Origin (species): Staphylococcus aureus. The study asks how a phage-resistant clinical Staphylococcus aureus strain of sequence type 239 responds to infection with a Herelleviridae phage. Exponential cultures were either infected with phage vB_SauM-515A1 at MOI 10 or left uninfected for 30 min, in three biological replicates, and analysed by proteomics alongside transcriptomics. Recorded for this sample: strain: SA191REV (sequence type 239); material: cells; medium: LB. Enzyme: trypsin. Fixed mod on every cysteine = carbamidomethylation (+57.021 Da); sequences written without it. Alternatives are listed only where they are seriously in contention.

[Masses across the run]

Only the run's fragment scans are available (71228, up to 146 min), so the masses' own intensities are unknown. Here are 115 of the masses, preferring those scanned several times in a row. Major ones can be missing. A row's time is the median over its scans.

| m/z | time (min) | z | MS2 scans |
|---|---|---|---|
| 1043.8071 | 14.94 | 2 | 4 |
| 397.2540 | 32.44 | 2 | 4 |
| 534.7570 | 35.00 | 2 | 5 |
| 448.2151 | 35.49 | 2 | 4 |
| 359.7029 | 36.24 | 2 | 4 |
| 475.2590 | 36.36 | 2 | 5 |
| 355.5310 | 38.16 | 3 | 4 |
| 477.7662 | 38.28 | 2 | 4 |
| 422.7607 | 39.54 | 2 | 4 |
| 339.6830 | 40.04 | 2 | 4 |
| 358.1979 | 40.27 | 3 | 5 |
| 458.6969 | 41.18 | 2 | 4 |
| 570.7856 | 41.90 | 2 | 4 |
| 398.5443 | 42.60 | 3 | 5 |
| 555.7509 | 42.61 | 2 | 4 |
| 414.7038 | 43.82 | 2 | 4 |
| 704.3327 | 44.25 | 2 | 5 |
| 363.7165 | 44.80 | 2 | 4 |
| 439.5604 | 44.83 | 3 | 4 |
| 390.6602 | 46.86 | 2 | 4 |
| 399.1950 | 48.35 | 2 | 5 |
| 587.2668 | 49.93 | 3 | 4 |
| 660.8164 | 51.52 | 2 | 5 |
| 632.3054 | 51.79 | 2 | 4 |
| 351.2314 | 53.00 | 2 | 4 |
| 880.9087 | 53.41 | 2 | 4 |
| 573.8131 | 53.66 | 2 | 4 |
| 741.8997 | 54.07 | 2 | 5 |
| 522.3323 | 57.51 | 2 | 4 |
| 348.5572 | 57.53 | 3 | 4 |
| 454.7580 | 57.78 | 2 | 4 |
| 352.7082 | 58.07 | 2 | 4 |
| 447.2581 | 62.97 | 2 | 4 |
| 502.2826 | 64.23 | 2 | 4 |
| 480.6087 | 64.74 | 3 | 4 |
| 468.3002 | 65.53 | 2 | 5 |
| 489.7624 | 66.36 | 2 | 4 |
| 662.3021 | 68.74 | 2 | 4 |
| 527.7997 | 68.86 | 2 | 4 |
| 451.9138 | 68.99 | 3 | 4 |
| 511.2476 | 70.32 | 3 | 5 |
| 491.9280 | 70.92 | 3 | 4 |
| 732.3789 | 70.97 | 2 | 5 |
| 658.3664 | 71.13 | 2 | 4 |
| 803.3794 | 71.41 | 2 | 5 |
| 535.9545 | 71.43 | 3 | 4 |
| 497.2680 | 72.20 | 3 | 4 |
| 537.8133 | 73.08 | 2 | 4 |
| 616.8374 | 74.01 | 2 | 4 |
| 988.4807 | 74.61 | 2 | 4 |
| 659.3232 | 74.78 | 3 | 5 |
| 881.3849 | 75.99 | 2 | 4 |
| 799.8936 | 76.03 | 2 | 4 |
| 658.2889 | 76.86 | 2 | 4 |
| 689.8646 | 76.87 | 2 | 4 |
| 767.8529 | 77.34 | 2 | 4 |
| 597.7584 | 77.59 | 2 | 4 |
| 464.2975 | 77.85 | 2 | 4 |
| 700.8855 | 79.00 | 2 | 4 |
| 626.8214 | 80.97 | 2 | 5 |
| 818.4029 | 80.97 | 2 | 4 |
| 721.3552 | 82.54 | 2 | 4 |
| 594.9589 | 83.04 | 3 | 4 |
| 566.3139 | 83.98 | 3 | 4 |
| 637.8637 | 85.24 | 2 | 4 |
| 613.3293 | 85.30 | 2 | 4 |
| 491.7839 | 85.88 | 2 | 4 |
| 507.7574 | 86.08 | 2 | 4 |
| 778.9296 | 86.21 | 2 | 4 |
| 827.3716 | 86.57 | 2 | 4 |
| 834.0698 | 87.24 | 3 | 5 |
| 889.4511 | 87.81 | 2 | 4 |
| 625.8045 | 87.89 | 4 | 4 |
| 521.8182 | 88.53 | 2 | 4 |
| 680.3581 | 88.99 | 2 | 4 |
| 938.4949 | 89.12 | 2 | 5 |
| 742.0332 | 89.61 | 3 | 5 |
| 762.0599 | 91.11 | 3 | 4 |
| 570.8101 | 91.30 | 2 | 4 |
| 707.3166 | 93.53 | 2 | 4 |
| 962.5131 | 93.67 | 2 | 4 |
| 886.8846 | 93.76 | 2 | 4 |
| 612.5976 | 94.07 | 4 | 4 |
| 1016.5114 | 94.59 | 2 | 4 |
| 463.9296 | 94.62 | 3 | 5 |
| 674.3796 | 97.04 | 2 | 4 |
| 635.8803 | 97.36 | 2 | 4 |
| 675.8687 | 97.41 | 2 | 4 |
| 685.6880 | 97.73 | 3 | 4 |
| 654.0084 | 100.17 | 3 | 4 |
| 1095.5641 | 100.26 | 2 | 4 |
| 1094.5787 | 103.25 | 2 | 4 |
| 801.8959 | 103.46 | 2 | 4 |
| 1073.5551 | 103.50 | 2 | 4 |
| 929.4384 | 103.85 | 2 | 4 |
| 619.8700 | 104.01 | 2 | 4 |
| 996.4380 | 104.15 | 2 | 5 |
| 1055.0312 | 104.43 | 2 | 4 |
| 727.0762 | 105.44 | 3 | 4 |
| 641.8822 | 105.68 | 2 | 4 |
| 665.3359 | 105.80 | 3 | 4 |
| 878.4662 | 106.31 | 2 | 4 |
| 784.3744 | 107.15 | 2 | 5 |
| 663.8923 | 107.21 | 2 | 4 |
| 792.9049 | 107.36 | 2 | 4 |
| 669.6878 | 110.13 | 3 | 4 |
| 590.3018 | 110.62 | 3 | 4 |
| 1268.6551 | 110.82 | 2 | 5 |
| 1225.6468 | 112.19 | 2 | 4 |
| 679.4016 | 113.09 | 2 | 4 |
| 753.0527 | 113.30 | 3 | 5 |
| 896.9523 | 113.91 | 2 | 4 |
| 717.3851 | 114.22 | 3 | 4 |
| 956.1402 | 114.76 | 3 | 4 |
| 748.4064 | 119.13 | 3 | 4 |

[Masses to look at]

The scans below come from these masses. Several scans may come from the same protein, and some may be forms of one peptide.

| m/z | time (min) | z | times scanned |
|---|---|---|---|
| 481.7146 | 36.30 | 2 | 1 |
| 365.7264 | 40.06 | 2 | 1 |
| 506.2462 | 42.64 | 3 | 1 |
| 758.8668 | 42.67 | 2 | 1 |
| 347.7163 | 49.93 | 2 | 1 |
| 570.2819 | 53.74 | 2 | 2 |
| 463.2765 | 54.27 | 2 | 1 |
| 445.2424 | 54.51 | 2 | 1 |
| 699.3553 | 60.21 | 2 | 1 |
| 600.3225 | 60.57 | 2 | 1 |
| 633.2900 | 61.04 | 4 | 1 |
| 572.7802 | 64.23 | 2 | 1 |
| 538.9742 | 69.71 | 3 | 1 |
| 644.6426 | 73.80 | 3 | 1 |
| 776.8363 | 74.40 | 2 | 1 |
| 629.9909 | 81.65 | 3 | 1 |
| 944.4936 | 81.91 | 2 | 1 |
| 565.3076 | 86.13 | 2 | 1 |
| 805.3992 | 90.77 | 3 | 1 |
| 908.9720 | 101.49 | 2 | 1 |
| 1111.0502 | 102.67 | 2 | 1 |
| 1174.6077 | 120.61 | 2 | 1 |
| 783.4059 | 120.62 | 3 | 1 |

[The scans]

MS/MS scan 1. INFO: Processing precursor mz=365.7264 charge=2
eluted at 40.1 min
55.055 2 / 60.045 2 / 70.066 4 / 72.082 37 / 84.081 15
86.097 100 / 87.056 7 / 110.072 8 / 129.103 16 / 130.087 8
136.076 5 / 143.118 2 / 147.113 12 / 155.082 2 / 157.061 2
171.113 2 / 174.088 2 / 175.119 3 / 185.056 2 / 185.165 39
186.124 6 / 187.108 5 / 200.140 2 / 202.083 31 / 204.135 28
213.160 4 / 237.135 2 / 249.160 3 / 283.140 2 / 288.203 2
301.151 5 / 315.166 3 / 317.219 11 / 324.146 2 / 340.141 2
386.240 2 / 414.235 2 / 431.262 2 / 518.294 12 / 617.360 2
What each peak is: 60.045 is Imm-S, 72.082 is Imm-V, 84.081 is Imm-K-NH3, 86.097 is Imm-L/I, 87.056 is Imm-N, 129.103 is y1-H2O, 130.087 is y1-NH3, 143.118 is internal IG-CO, 147.113 is y1, 171.113 is internal IG, 174.088 is internal SN-CO, 185.165 is a2, 186.124 is y2-H2O, 187.108 is y2-NH3, 202.083 is internal SN, 204.135 is y2, 213.160 is b2, 283.140 is internal VSN-H2O, 301.151 is internal VSN, 315.166 is internal SNI, 317.219 is y3, 386.240 is a4, 414.235 is b4, 431.262 is y4, 518.294 is y5, 617.360 is y6
Candidates:
- LVSNIGK [high]
Source protein: Alpha/beta fold hydrolase (ytpA, W8U9Z2)

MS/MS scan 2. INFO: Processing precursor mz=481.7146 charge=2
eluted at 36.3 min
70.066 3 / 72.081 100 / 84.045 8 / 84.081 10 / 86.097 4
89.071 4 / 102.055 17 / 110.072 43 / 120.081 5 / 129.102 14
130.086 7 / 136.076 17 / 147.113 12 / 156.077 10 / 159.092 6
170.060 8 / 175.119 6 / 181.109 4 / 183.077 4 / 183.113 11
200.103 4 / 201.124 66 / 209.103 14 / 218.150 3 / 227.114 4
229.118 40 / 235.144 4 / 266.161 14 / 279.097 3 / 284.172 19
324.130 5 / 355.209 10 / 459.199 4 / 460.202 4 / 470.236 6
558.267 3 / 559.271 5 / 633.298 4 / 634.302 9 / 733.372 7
What each peak is: none made
Candidates: no confident match

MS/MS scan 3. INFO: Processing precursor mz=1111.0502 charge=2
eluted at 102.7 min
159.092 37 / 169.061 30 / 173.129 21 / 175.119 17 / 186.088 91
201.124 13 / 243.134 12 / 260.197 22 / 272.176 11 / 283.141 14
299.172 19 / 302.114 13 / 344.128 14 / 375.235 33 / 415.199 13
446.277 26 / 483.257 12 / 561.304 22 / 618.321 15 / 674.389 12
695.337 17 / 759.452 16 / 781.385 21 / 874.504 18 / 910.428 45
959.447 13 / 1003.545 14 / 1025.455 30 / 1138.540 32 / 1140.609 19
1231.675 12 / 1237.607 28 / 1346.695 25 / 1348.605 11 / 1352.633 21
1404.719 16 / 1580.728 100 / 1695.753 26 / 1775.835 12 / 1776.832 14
What each peak is: 159.092 is Imm-W, 169.061 is b2-NH3, 186.088 is b2, 260.197 is y2, 299.172 is b3, 415.199 is internal LDW, 446.277 is y3, 561.304 is y4, 674.389 is y5, 874.504 is y7, 1003.545 is y8, 1140.609 is y9, 1404.719 is y11, 1775.835 is b15, 1776.832 is b15 13C
Candidates:
- GQIENFQTYHESLLDWLK [very high]
Source protein: Alpha/beta fold hydrolase (ytpA, W8U9Z2)
Likely co-fragmented peptide: SLGNGVDPMDVIDEYGADSLR, charge 2, m/z 1112.01; its peaks: 175.119 is y1, 201.124 is b2, 375.235 is y3, 618.321 is y6, 781.385 is y7, 910.428 is y8, 1025.455 is y9, 1138.540 is y10, 1237.607 is y11, 1352.633 is y12, 1580.728 is y14, 1695.753 is y15

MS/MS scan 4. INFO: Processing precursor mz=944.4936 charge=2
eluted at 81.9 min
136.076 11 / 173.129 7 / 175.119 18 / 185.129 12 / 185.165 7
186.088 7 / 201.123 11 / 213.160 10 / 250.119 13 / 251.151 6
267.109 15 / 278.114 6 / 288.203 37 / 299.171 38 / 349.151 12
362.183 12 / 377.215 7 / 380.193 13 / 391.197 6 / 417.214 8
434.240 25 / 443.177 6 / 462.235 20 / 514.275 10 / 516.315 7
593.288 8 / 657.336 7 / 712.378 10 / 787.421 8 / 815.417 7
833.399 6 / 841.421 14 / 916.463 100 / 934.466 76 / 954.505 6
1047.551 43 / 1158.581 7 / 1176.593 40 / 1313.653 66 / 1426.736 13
What each peak is: 136.076 is Imm-Y, 173.129 is internal IS-CO, 175.119 is y1, 185.129 is b2, 186.088 is internal AN, 201.123 is internal IS, 250.119 is internal NY-CO, 251.151 is internal IH, 267.109 is internal HE, 278.114 is internal NY, 299.171 is b3, 349.151 is internal ANY, 362.183 is internal IHE-H2O, 377.215 is y3, 380.193 is internal IHE, 391.197 is internal NYI, 434.240 is a4, 462.235 is b4, 593.288 is y5, 657.336 is y11(2+), 712.378 is b6, 841.421 is b7, 916.463 is y8-H2O, 934.466 is y8, 954.505 is b8, 1047.551 is y9, 1158.581 is y10-H2O, 1176.593 is y10, 1313.653 is y11, 1426.736 is y12
Candidates:
- IANYIHELPMISETTR [high]
Source protein: HlyC/CorC family transporter (JX572_03440, A0A898CPF4)

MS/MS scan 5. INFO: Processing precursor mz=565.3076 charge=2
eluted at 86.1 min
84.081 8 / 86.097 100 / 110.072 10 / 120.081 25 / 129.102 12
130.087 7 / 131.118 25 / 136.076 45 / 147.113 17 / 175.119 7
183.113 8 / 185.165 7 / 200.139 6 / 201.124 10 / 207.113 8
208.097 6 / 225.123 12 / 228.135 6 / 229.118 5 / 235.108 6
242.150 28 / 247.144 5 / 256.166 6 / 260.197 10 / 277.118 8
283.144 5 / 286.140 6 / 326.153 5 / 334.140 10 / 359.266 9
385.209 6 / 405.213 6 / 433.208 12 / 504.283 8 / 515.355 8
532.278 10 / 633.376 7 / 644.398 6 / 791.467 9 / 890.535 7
What each peak is: 86.097 is Imm-L/I, 136.076 is Imm-Y, 175.119 is y1, 207.113 is a2, 235.108 is b2, 633.376 is y5
Candidates:
- YAYVITMLR [moderate]
Source protein: Alpha/beta fold hydrolase (ytpA, W8U9Z2), if the peptide is right

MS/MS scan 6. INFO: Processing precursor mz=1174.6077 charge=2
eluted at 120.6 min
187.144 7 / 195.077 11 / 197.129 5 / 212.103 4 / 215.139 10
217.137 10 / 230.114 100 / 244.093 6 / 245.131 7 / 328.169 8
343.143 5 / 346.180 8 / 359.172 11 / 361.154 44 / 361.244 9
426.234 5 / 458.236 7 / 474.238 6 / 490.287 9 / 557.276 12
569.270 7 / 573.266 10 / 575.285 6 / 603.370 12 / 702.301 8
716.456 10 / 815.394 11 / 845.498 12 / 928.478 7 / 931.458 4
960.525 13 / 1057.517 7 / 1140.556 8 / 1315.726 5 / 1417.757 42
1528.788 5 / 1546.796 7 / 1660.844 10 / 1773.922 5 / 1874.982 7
What each peak is: 187.144 is internal IT-CO, 197.129 is internal IT-H2O, 212.103 is b2-H2O, 215.139 is internal IT, 217.137 is internal MI-CO, 230.114 is b2, 244.093 is internal NE, 245.131 is internal MI, 328.169 is internal MIT-H2O, 343.143 is b3-H2O, 346.180 is internal MIT, 359.172 is internal PFN, 361.154 is b3, 361.244 is y3, 474.238 is b4, 490.287 is y4, 557.276 is b5-H2O, 573.266 is internal PFNVD, 575.285 is b5, 603.370 is y5, 716.456 is y6, 845.498 is y7, 931.458 is b8, 960.525 is y8, 1417.757 is y12, 1528.788 is y13-H2O, 1546.796 is y13, 1660.844 is y14, 1773.922 is y15, 1874.982 is y16
Candidates:
- TQMITLNEPFNVDELLETIK [very high]
Source protein: HlyC/CorC family transporter (JX572_03440, A0A898CPF4)

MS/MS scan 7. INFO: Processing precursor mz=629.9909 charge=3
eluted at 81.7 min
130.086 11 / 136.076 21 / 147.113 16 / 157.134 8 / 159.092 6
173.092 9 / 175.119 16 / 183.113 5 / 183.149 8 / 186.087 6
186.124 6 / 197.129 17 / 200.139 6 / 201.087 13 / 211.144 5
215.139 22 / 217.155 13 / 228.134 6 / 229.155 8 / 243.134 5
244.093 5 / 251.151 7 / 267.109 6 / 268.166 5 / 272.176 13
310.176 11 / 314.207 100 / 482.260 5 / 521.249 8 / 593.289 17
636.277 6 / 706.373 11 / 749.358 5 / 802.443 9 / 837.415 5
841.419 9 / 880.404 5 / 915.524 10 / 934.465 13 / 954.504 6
The same neutral mass as scan 4, at another charge and at about the same time. Shared peaks include that scan's b7, b8, y1, y5 and y8.
What each peak is: 136.076 is Imm-Y, 157.134 is a2, 175.119 is y1, 593.289 is y5, 706.373 is y6, 837.415 is y7, 841.419 is b7, 934.465 is y8, 954.504 is b8
Candidates:
- IANYIHELPMISETTR [high]
Source protein: HlyC/CorC family transporter (JX572_03440, A0A898CPF4)
Likely co-fragmented peptide: LGKPVITATQMLDSMQR, charge 3, m/z 630.34; its peaks: 521.249 is y4, 636.277 is y5, 749.358 is y6, 880.404 is y7

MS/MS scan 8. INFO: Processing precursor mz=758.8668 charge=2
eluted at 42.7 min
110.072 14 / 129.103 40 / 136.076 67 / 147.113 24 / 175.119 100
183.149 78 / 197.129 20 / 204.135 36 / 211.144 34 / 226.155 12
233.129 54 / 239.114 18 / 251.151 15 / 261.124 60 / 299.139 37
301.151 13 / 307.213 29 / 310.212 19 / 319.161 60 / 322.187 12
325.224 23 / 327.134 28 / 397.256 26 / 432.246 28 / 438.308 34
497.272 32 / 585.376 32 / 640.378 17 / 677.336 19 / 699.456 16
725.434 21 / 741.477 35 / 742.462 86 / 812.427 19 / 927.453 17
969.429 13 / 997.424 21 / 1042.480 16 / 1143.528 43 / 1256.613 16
What each peak is: 110.072 is Imm-H, 129.103 is y1-H2O, 136.076 is Imm-Y, 147.113 is y1, 233.129 is a2, 261.124 is b2, 301.151 is internal GDK, 397.256 is y3, 640.378 is y5, 677.336 is y12(2+), 812.427 is y7, 927.453 is y8, 1042.480 is y9, 1143.528 is y10, 1256.613 is y11
Candidates:
- YPITDDGDKDHIK [very high]
Source protein: HlyC/CorC family transporter (JX572_03440, A0A898CPF4)

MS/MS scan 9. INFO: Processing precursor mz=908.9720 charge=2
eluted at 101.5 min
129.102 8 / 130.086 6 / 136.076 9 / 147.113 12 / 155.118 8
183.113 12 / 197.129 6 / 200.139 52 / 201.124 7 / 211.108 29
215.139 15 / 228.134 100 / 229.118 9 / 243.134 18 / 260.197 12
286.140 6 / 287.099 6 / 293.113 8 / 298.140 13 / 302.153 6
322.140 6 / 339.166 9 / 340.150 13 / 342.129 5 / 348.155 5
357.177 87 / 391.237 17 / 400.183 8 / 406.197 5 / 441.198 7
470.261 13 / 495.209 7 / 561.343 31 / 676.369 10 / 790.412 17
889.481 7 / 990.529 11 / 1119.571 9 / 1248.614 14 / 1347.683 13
What each peak is: 129.102 is y1-H2O, 130.086 is y1-NH3, 147.113 is y1, 183.113 is internal TV-H2O, 200.139 is a2, 201.124 is internal TV, 211.108 is b2-NH3, 215.139 is internal LE-CO, 228.134 is b2, 229.118 is internal VE, 243.134 is internal LE, 260.197 is y2, 286.140 is internal DGL, 287.099 is internal NDG, 302.153 is internal GLM, 339.166 is b3-H2O, 340.150 is b3-NH3, 357.177 is b3, 391.237 is y3, 400.183 is internal NDGL, 470.261 is b4, 561.343 is y5, 676.369 is y6, 790.412 is y7, 889.481 is y8, 990.529 is y9, 1119.571 is y10, 1248.614 is y11, 1347.683 is y12
Candidates:
- NLEIVEETVNDGLMLK [very high]
Source protein: Alpha/beta fold hydrolase (ytpA, W8U9Z2)

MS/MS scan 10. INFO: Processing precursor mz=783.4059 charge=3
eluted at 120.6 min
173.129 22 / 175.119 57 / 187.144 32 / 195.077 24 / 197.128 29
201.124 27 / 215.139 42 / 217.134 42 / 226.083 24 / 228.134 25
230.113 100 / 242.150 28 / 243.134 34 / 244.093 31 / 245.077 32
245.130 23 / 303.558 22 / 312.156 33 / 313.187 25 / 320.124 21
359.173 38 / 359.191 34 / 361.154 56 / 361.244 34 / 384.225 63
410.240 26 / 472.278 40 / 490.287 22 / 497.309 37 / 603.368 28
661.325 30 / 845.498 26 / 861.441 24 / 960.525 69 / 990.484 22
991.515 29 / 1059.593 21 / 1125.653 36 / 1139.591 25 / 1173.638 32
The same neutral mass as scan 6, at another charge and at about the same time. Recurring here: scan 6's b2, b3, y3, y4, y5, y7 and y8.
What each peak is: 230.113 is b2, 359.173 is internal PFN, 361.154 is b3, 361.244 is y3, 472.278 is y4-H2O, 490.287 is y4, 603.368 is y5, 845.498 is y7, 960.525 is y8, 1059.593 is y9, 1173.638 is y10
Candidates:
- TQMITLNEPFNVDELLETIK [high]
Source protein: HlyC/CorC family transporter (JX572_03440, A0A898CPF4)

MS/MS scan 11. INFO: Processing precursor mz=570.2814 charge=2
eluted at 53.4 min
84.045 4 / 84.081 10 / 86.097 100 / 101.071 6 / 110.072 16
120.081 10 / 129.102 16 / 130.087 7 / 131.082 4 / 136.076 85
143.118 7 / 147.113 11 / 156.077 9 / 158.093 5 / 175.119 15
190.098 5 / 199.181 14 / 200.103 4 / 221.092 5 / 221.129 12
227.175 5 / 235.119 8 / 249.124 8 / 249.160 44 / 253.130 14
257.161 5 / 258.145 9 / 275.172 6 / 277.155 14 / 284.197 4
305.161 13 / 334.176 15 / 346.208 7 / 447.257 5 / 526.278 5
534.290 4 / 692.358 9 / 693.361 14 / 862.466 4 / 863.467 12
What each peak is: 84.045 is Imm-E-H2O, 86.097 is Imm-L/I, 110.072 is Imm-H, 156.077 is y1, 199.181 is a2, 227.175 is b2, 235.119 is y2-H2O, 253.130 is y2, 284.197 is b3
Candidates:
- IIGVETGGCPH [low]
Source protein: Urease accessory protein UreG (ureG, Q99RX9), if the peptide is right

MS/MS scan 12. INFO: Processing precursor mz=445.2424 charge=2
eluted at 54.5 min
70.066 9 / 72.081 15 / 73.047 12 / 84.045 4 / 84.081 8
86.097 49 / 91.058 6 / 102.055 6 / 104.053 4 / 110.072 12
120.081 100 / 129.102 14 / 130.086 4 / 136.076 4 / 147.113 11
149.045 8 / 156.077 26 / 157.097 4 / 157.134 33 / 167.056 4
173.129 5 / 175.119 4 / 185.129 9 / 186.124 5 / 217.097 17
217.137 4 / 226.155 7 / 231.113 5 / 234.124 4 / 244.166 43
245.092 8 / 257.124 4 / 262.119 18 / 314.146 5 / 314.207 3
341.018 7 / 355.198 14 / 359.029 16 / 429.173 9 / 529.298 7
What each peak is: 70.066 is Imm-P, 72.081 is Imm-V, 84.045 is Imm-E-H2O, 84.081 is Imm-K-NH3, 102.055 is Imm-E, 120.081 is Imm-F, 129.102 is y1-H2O, 130.086 is y1-NH3, 147.113 is y1, 157.097 is internal VG, 226.155 is y2-H2O, 234.124 is a2, 244.166 is y2, 245.092 is b2-NH3, 262.119 is b2, 355.198 is y3-H2O, 529.298 is y5
Candidates:
- FNVGVEPK [very high]
Source protein: Alpha/beta fold hydrolase (ytpA, W8U9Z2)

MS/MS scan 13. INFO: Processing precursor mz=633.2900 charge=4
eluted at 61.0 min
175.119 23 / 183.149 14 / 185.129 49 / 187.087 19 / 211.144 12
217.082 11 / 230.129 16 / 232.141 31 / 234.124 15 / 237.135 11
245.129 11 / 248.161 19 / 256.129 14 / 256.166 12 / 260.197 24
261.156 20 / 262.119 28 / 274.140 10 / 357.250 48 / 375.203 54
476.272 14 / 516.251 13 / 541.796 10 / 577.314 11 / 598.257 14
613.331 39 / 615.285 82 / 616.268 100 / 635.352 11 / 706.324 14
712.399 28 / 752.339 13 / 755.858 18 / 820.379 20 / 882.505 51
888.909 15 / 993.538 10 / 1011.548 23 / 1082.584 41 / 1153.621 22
What each peak is: 175.119 is y1, 230.129 is a2, 516.251 is y8(2+), 615.285 is y19(4+), 706.324 is y11(2+), 755.858 is y12(2+), 820.379 is y13(2+), 888.909 is y14(2+)
Candidates:
- AWQGFYHEVHNEPERDEVMR isolated at M+1 [high]
Source protein: Alpha/beta fold hydrolase (ytpA, W8U9Z2)

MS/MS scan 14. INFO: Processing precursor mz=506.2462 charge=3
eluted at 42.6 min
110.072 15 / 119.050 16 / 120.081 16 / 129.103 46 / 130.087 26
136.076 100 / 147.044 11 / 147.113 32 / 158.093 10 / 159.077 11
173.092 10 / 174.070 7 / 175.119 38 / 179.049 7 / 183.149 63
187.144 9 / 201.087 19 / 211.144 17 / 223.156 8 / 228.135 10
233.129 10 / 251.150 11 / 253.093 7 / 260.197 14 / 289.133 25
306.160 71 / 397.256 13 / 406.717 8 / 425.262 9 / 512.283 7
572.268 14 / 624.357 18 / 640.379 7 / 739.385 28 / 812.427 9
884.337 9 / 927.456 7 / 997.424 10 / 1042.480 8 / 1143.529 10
The same neutral mass as scan 8, in a different charge state and at about the same time. The peaks in common include that scan's y1, y3, y5, y7, y8, y9 and y10.
What each peak is: 110.072 is Imm-H, 129.103 is y1-H2O, 130.087 is y1-NH3, 136.076 is Imm-Y, 147.113 is y1, 233.129 is a2, 260.197 is y2, 397.256 is y3, 406.717 is y7(2+), 512.283 is y4, 572.268 is y10(2+), 640.379 is y5, 812.427 is y7, 927.456 is y8, 1042.480 is y9, 1143.529 is y10
Candidates:
- YPITDDGDKDHIK [very high]
Source protein: HlyC/CorC family transporter (JX572_03440, A0A898CPF4)

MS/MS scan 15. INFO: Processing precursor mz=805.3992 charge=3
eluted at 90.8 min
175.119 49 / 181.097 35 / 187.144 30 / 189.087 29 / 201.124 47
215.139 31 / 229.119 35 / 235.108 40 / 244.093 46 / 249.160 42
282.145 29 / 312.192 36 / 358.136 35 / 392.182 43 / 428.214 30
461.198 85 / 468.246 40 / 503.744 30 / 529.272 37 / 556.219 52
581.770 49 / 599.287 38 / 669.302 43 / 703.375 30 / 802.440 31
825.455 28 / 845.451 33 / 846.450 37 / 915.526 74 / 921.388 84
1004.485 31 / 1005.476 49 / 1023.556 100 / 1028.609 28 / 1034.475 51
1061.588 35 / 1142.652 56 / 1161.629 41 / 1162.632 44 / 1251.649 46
What each peak is: 189.087 is a2, 312.192 is internal PTL, 461.198 is b8(2+), 468.246 is y4, 556.219 is b5, 581.770 is b10(2+), 599.287 is y5, 669.302 is b6, 825.455 is y7, 921.388 is b8, 1023.556 is y9, 1034.475 is b9, 1251.649 is y11
Candidates:
- DTMAHIHDIQPMPTLLMYGTK isolated at M+1 [high]
Source protein: Alpha/beta fold hydrolase (ytpA, W8U9Z2)

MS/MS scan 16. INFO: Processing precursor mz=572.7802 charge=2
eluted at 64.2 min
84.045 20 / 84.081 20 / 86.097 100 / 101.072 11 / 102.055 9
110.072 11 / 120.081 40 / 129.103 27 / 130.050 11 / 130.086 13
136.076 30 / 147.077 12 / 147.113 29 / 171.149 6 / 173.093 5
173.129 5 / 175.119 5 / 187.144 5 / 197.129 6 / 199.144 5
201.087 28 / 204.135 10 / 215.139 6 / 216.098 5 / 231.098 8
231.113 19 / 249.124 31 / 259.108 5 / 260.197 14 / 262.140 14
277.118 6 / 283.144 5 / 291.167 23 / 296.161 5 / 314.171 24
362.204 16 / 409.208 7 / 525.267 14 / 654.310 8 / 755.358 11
What each peak is: 84.045 is Imm-E-H2O, 84.081 is Imm-K-NH3, 86.097 is Imm-L/I, 102.055 is a1, 120.081 is Imm-F, 129.103 is y1-H2O, 130.086 is y1-NH3, 136.076 is Imm-Y, 147.113 is y1, 187.144 is internal LT-CO, 197.129 is internal LT-H2O, 204.135 is y2, 215.139 is internal LT, 216.098 is internal ASG, 231.098 is internal TE, 249.124 is a2, 259.108 is b2-H2O, 277.118 is b2, 291.167 is y3, 362.204 is y4, 525.267 is y5, 654.310 is y6, 755.358 is y7
Candidates:
- EFLTEYASGK [very high]
Source protein: HlyC/CorC family transporter (JX572_03440, A0A898CPF4)

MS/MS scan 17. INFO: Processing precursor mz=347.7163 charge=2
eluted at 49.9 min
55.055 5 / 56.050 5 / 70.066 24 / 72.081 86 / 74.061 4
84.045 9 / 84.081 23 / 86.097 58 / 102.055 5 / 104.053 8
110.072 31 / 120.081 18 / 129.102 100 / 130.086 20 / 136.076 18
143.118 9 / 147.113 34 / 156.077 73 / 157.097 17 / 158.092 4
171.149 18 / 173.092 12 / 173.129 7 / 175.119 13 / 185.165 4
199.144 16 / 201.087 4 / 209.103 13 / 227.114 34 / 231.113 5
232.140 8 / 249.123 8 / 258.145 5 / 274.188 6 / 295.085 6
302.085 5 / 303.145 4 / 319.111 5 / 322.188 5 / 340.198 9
What each peak is: 72.081 is Imm-V, 86.097 is Imm-L/I, 110.072 is Imm-H, 129.102 is a2, 156.077 is y1, 157.097 is b2, 171.149 is internal VV-CO, 199.144 is internal VV, 209.103 is y2-H2O, 227.114 is y2, 322.188 is y3-H2O, 340.198 is y3
Candidates:
- GVVVIAH [high]
Source protein: Alpha/beta fold hydrolase (ytpA, W8U9Z2)

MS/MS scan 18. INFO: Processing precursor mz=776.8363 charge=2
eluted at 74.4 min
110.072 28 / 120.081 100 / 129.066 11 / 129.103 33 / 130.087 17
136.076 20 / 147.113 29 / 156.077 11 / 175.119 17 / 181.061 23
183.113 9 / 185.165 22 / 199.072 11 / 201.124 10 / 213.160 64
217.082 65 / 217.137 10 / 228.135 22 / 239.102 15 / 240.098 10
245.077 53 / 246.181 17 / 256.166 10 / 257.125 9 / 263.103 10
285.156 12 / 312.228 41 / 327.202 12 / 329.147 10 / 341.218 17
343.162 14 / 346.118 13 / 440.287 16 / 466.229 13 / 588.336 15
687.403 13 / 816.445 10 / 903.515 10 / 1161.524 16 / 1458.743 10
What each peak is: 120.081 is Imm-F, 129.103 is y1-H2O, 130.087 is y1-NH3, 147.113 is y1, 217.082 is a2, 245.077 is b2, 246.181 is y2, 329.147 is internal VND, 343.162 is internal EVN, 588.336 is y5, 687.403 is y6, 816.445 is y7, 1161.524 is y10
Candidates:
- DEFDDDEVNDIVK [very high]
Source protein: HlyC/CorC family transporter (JX572_03440, A0A898CPF4)

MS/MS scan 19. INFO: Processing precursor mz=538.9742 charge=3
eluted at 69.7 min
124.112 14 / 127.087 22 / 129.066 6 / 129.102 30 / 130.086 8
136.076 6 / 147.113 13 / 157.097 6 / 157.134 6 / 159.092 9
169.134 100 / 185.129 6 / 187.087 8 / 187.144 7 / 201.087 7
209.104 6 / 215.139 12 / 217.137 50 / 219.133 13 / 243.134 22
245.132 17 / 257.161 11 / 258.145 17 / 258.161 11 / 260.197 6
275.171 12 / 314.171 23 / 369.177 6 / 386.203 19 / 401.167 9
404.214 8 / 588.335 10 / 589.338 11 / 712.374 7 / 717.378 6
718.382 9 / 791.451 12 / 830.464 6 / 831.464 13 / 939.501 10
What each peak is: 129.102 is a2, 157.097 is b2, 712.374 is y6, 939.501 is y8
Candidates:
- GVVVIAHNILEHTGR [low]
Source protein: Alpha/beta fold hydrolase (ytpA, W8U9Z2), if the peptide is right
Likely co-fragmented peptide: LMLEAIEQK, charge 2, m/z 537.80; its peaks: 147.113 is y1, 245.132 is b2, 275.171 is y2, 404.214 is y3, 588.335 is y5, 717.378 is y6, 830.464 is y7

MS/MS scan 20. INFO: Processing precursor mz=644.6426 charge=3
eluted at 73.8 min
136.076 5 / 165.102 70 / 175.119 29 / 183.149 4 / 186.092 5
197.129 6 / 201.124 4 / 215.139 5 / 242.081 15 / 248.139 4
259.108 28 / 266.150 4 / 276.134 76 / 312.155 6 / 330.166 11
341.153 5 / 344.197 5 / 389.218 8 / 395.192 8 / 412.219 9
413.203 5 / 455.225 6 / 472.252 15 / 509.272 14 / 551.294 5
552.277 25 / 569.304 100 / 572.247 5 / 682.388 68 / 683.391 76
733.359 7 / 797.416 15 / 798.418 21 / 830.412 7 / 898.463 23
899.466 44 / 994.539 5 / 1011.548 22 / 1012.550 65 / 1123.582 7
What each peak is: 136.076 is Imm-Y, 175.119 is y1, 472.252 is y9(2+), 572.247 is b5, 733.359 is y7, 830.412 is y8
Candidates:
- N[+0.9840]GYHVIMGDLPGQGQTSR isolated at M+1 [low]
Source protein: Alpha/beta fold hydrolase (ytpA, W8U9Z2), if the peptide is right

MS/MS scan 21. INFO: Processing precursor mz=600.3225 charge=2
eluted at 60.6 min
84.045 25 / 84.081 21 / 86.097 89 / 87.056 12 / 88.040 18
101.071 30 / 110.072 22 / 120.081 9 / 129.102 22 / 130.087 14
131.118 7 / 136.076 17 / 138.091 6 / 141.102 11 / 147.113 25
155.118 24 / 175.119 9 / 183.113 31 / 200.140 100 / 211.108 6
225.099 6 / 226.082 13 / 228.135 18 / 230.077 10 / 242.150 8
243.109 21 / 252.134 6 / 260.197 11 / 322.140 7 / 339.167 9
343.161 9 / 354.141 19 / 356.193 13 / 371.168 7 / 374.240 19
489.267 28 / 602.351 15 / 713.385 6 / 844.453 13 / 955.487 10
What each peak is: 84.045 is Imm-Q-NH3, 84.081 is Imm-K-NH3, 86.097 is Imm-L/I, 87.056 is a1, 88.040 is Imm-D, 101.071 is Imm-Q, 129.102 is y1-H2O, 130.087 is y1-NH3, 147.113 is y1, 200.140 is a2, 211.108 is b2-NH3, 228.135 is b2, 230.077 is internal DN, 242.150 is internal LQ, 243.109 is internal QN, 260.197 is y2, 339.167 is b3-NH3, 343.161 is internal IDN, 356.193 is b3, 371.168 is internal QNQ, 374.240 is y3, 489.267 is y4, 602.351 is y5, 713.385 is y6-NH3, 844.453 is y7, 955.487 is y8-NH3
Candidates:
- NLQNQIDNLK [very high]
Source protein: Uncharacterized protein (NCTC7972_02274, A0A8G2M968)

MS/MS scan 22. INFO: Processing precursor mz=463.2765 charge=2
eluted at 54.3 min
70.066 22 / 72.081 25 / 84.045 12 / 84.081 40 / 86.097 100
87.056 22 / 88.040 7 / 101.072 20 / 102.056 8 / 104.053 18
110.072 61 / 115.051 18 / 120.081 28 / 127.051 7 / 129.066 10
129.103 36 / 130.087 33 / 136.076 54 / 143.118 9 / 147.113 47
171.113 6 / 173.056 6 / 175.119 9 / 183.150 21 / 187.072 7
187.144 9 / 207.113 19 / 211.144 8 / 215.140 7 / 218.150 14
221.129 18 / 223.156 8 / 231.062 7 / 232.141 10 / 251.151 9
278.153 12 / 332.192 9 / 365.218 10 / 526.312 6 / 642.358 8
What each peak is: 70.066 is Imm-P, 72.081 is Imm-V, 84.081 is Imm-K-NH3, 86.097 is Imm-L/I, 129.103 is y1-H2O, 130.087 is y1-NH3, 143.118 is a2, 147.113 is y1, 171.113 is b2, 332.192 is y4, 642.358 is y8
Candidates:
- IGIGGPVGAGK [moderate]
Source protein: Urease accessory protein UreG (ureG, Q99RX9), if the peptide is right

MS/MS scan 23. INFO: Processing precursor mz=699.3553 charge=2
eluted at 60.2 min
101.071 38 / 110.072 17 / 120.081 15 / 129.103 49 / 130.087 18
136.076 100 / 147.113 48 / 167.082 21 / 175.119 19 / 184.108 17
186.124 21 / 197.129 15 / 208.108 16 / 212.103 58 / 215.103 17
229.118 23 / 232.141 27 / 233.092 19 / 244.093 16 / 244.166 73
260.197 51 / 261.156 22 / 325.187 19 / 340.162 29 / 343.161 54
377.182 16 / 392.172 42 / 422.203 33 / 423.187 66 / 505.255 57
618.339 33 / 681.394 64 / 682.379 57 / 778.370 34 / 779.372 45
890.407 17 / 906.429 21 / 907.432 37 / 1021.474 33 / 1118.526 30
What each peak is: 101.071 is Imm-Q, 120.081 is Imm-F, 129.103 is y1-H2O, 130.087 is y1-NH3, 136.076 is Imm-Y, 147.113 is y1, 197.129 is b2-H2O, 261.156 is y2, 325.187 is b3-H2O
Candidates:
- LTQFYQDQINK [low]
Source protein: Uncharacterized protein (NCTC7972_02274, A0A8G2M968), if the peptide is right
Likely co-fragmented peptide: YDPNQCILCGR, charge 2, m/z 698.31; its peaks: 175.119 is y1, 232.141 is y2, 392.172 is y3, 505.255 is y4, 618.339 is y5, 778.370 is y6, 906.429 is y7

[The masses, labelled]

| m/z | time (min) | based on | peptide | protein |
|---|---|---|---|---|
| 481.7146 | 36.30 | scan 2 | unknown | - |
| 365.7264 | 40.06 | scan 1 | LVSNIGK | ytpA |
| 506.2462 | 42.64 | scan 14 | YPITDDGDKDHIK | HlyC/CorC family transporter (A0A898CPF4) |
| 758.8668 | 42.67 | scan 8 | YPITDDGDKDHIK | HlyC/CorC family transporter (A0A898CPF4) |
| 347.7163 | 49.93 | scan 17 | GVVVIAH | ytpA |
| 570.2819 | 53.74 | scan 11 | IIGVETGGCPH (only a guess) | ureG, if the peptide is right |
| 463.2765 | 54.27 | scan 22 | IGIGGPVGAGK (uncertain) | ureG, if the peptide is right |
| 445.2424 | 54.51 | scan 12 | FNVGVEPK | ytpA |
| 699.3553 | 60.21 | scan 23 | LTQFYQDQINK (uncertain) | Uncharacterized protein (A0A8G2M968), if the peptide is right |
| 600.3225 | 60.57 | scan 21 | NLQNQIDNLK | Uncharacterized protein (A0A8G2M968) |
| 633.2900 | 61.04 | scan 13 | AWQGFYHEVHNEPERDEVMR isolated at M+1 | ytpA |
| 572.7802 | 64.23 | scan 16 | EFLTEYASGK | HlyC/CorC family transporter (A0A898CPF4) |
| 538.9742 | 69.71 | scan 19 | GVVVIAHNILEHTGR (uncertain) | ytpA, if the peptide is right |
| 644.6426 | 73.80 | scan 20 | N[+0.9840]GYHVIMGDLPGQGQTSR isolated at M+1 (uncertain) | ytpA, if the peptide is right |
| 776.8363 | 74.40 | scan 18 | DEFDDDEVNDIVK | HlyC/CorC family transporter (A0A898CPF4) |
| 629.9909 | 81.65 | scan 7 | IANYIHELPMISETTR | HlyC/CorC family transporter (A0A898CPF4) |
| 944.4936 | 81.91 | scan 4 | IANYIHELPMISETTR | HlyC/CorC family transporter (A0A898CPF4) |
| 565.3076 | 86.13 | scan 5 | YAYVITMLR (uncertain) | ytpA, if the peptide is right |
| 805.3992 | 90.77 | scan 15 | DTMAHIHDIQPMPTLLMYGTK isolated at M+1 | ytpA |
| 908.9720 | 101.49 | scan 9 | NLEIVEETVNDGLMLK | ytpA |
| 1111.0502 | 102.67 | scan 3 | GQIENFQTYHESLLDWLK | ytpA |
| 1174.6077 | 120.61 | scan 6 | TQMITLNEPFNVDELLETIK | HlyC/CorC family transporter (A0A898CPF4) |
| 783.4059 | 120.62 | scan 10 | TQMITLNEPFNVDELLETIK | HlyC/CorC family transporter (A0A898CPF4) |

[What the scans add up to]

- Scans 1, 3, 9, 12, 13, 15 and 17: 7 peptides of Alpha/beta fold hydrolase (ytpA, W8U9Z2). These scans cover residues 12-18, 58-75, 130-136, 143-150, 155-170, 186-206 and 231-250 of its 275 residues. Scans 5, 19 and 20 may belong here too.
- Scans 4, 6, 7, 8, 10, 14, 16 and 18: 5 peptides of HlyC/CorC family transporter (JX572_03440, A0A898CPF4). These scans cover residues 226-245, 252-264, 271-280, 284-299 and 343-355 of its 449 residues.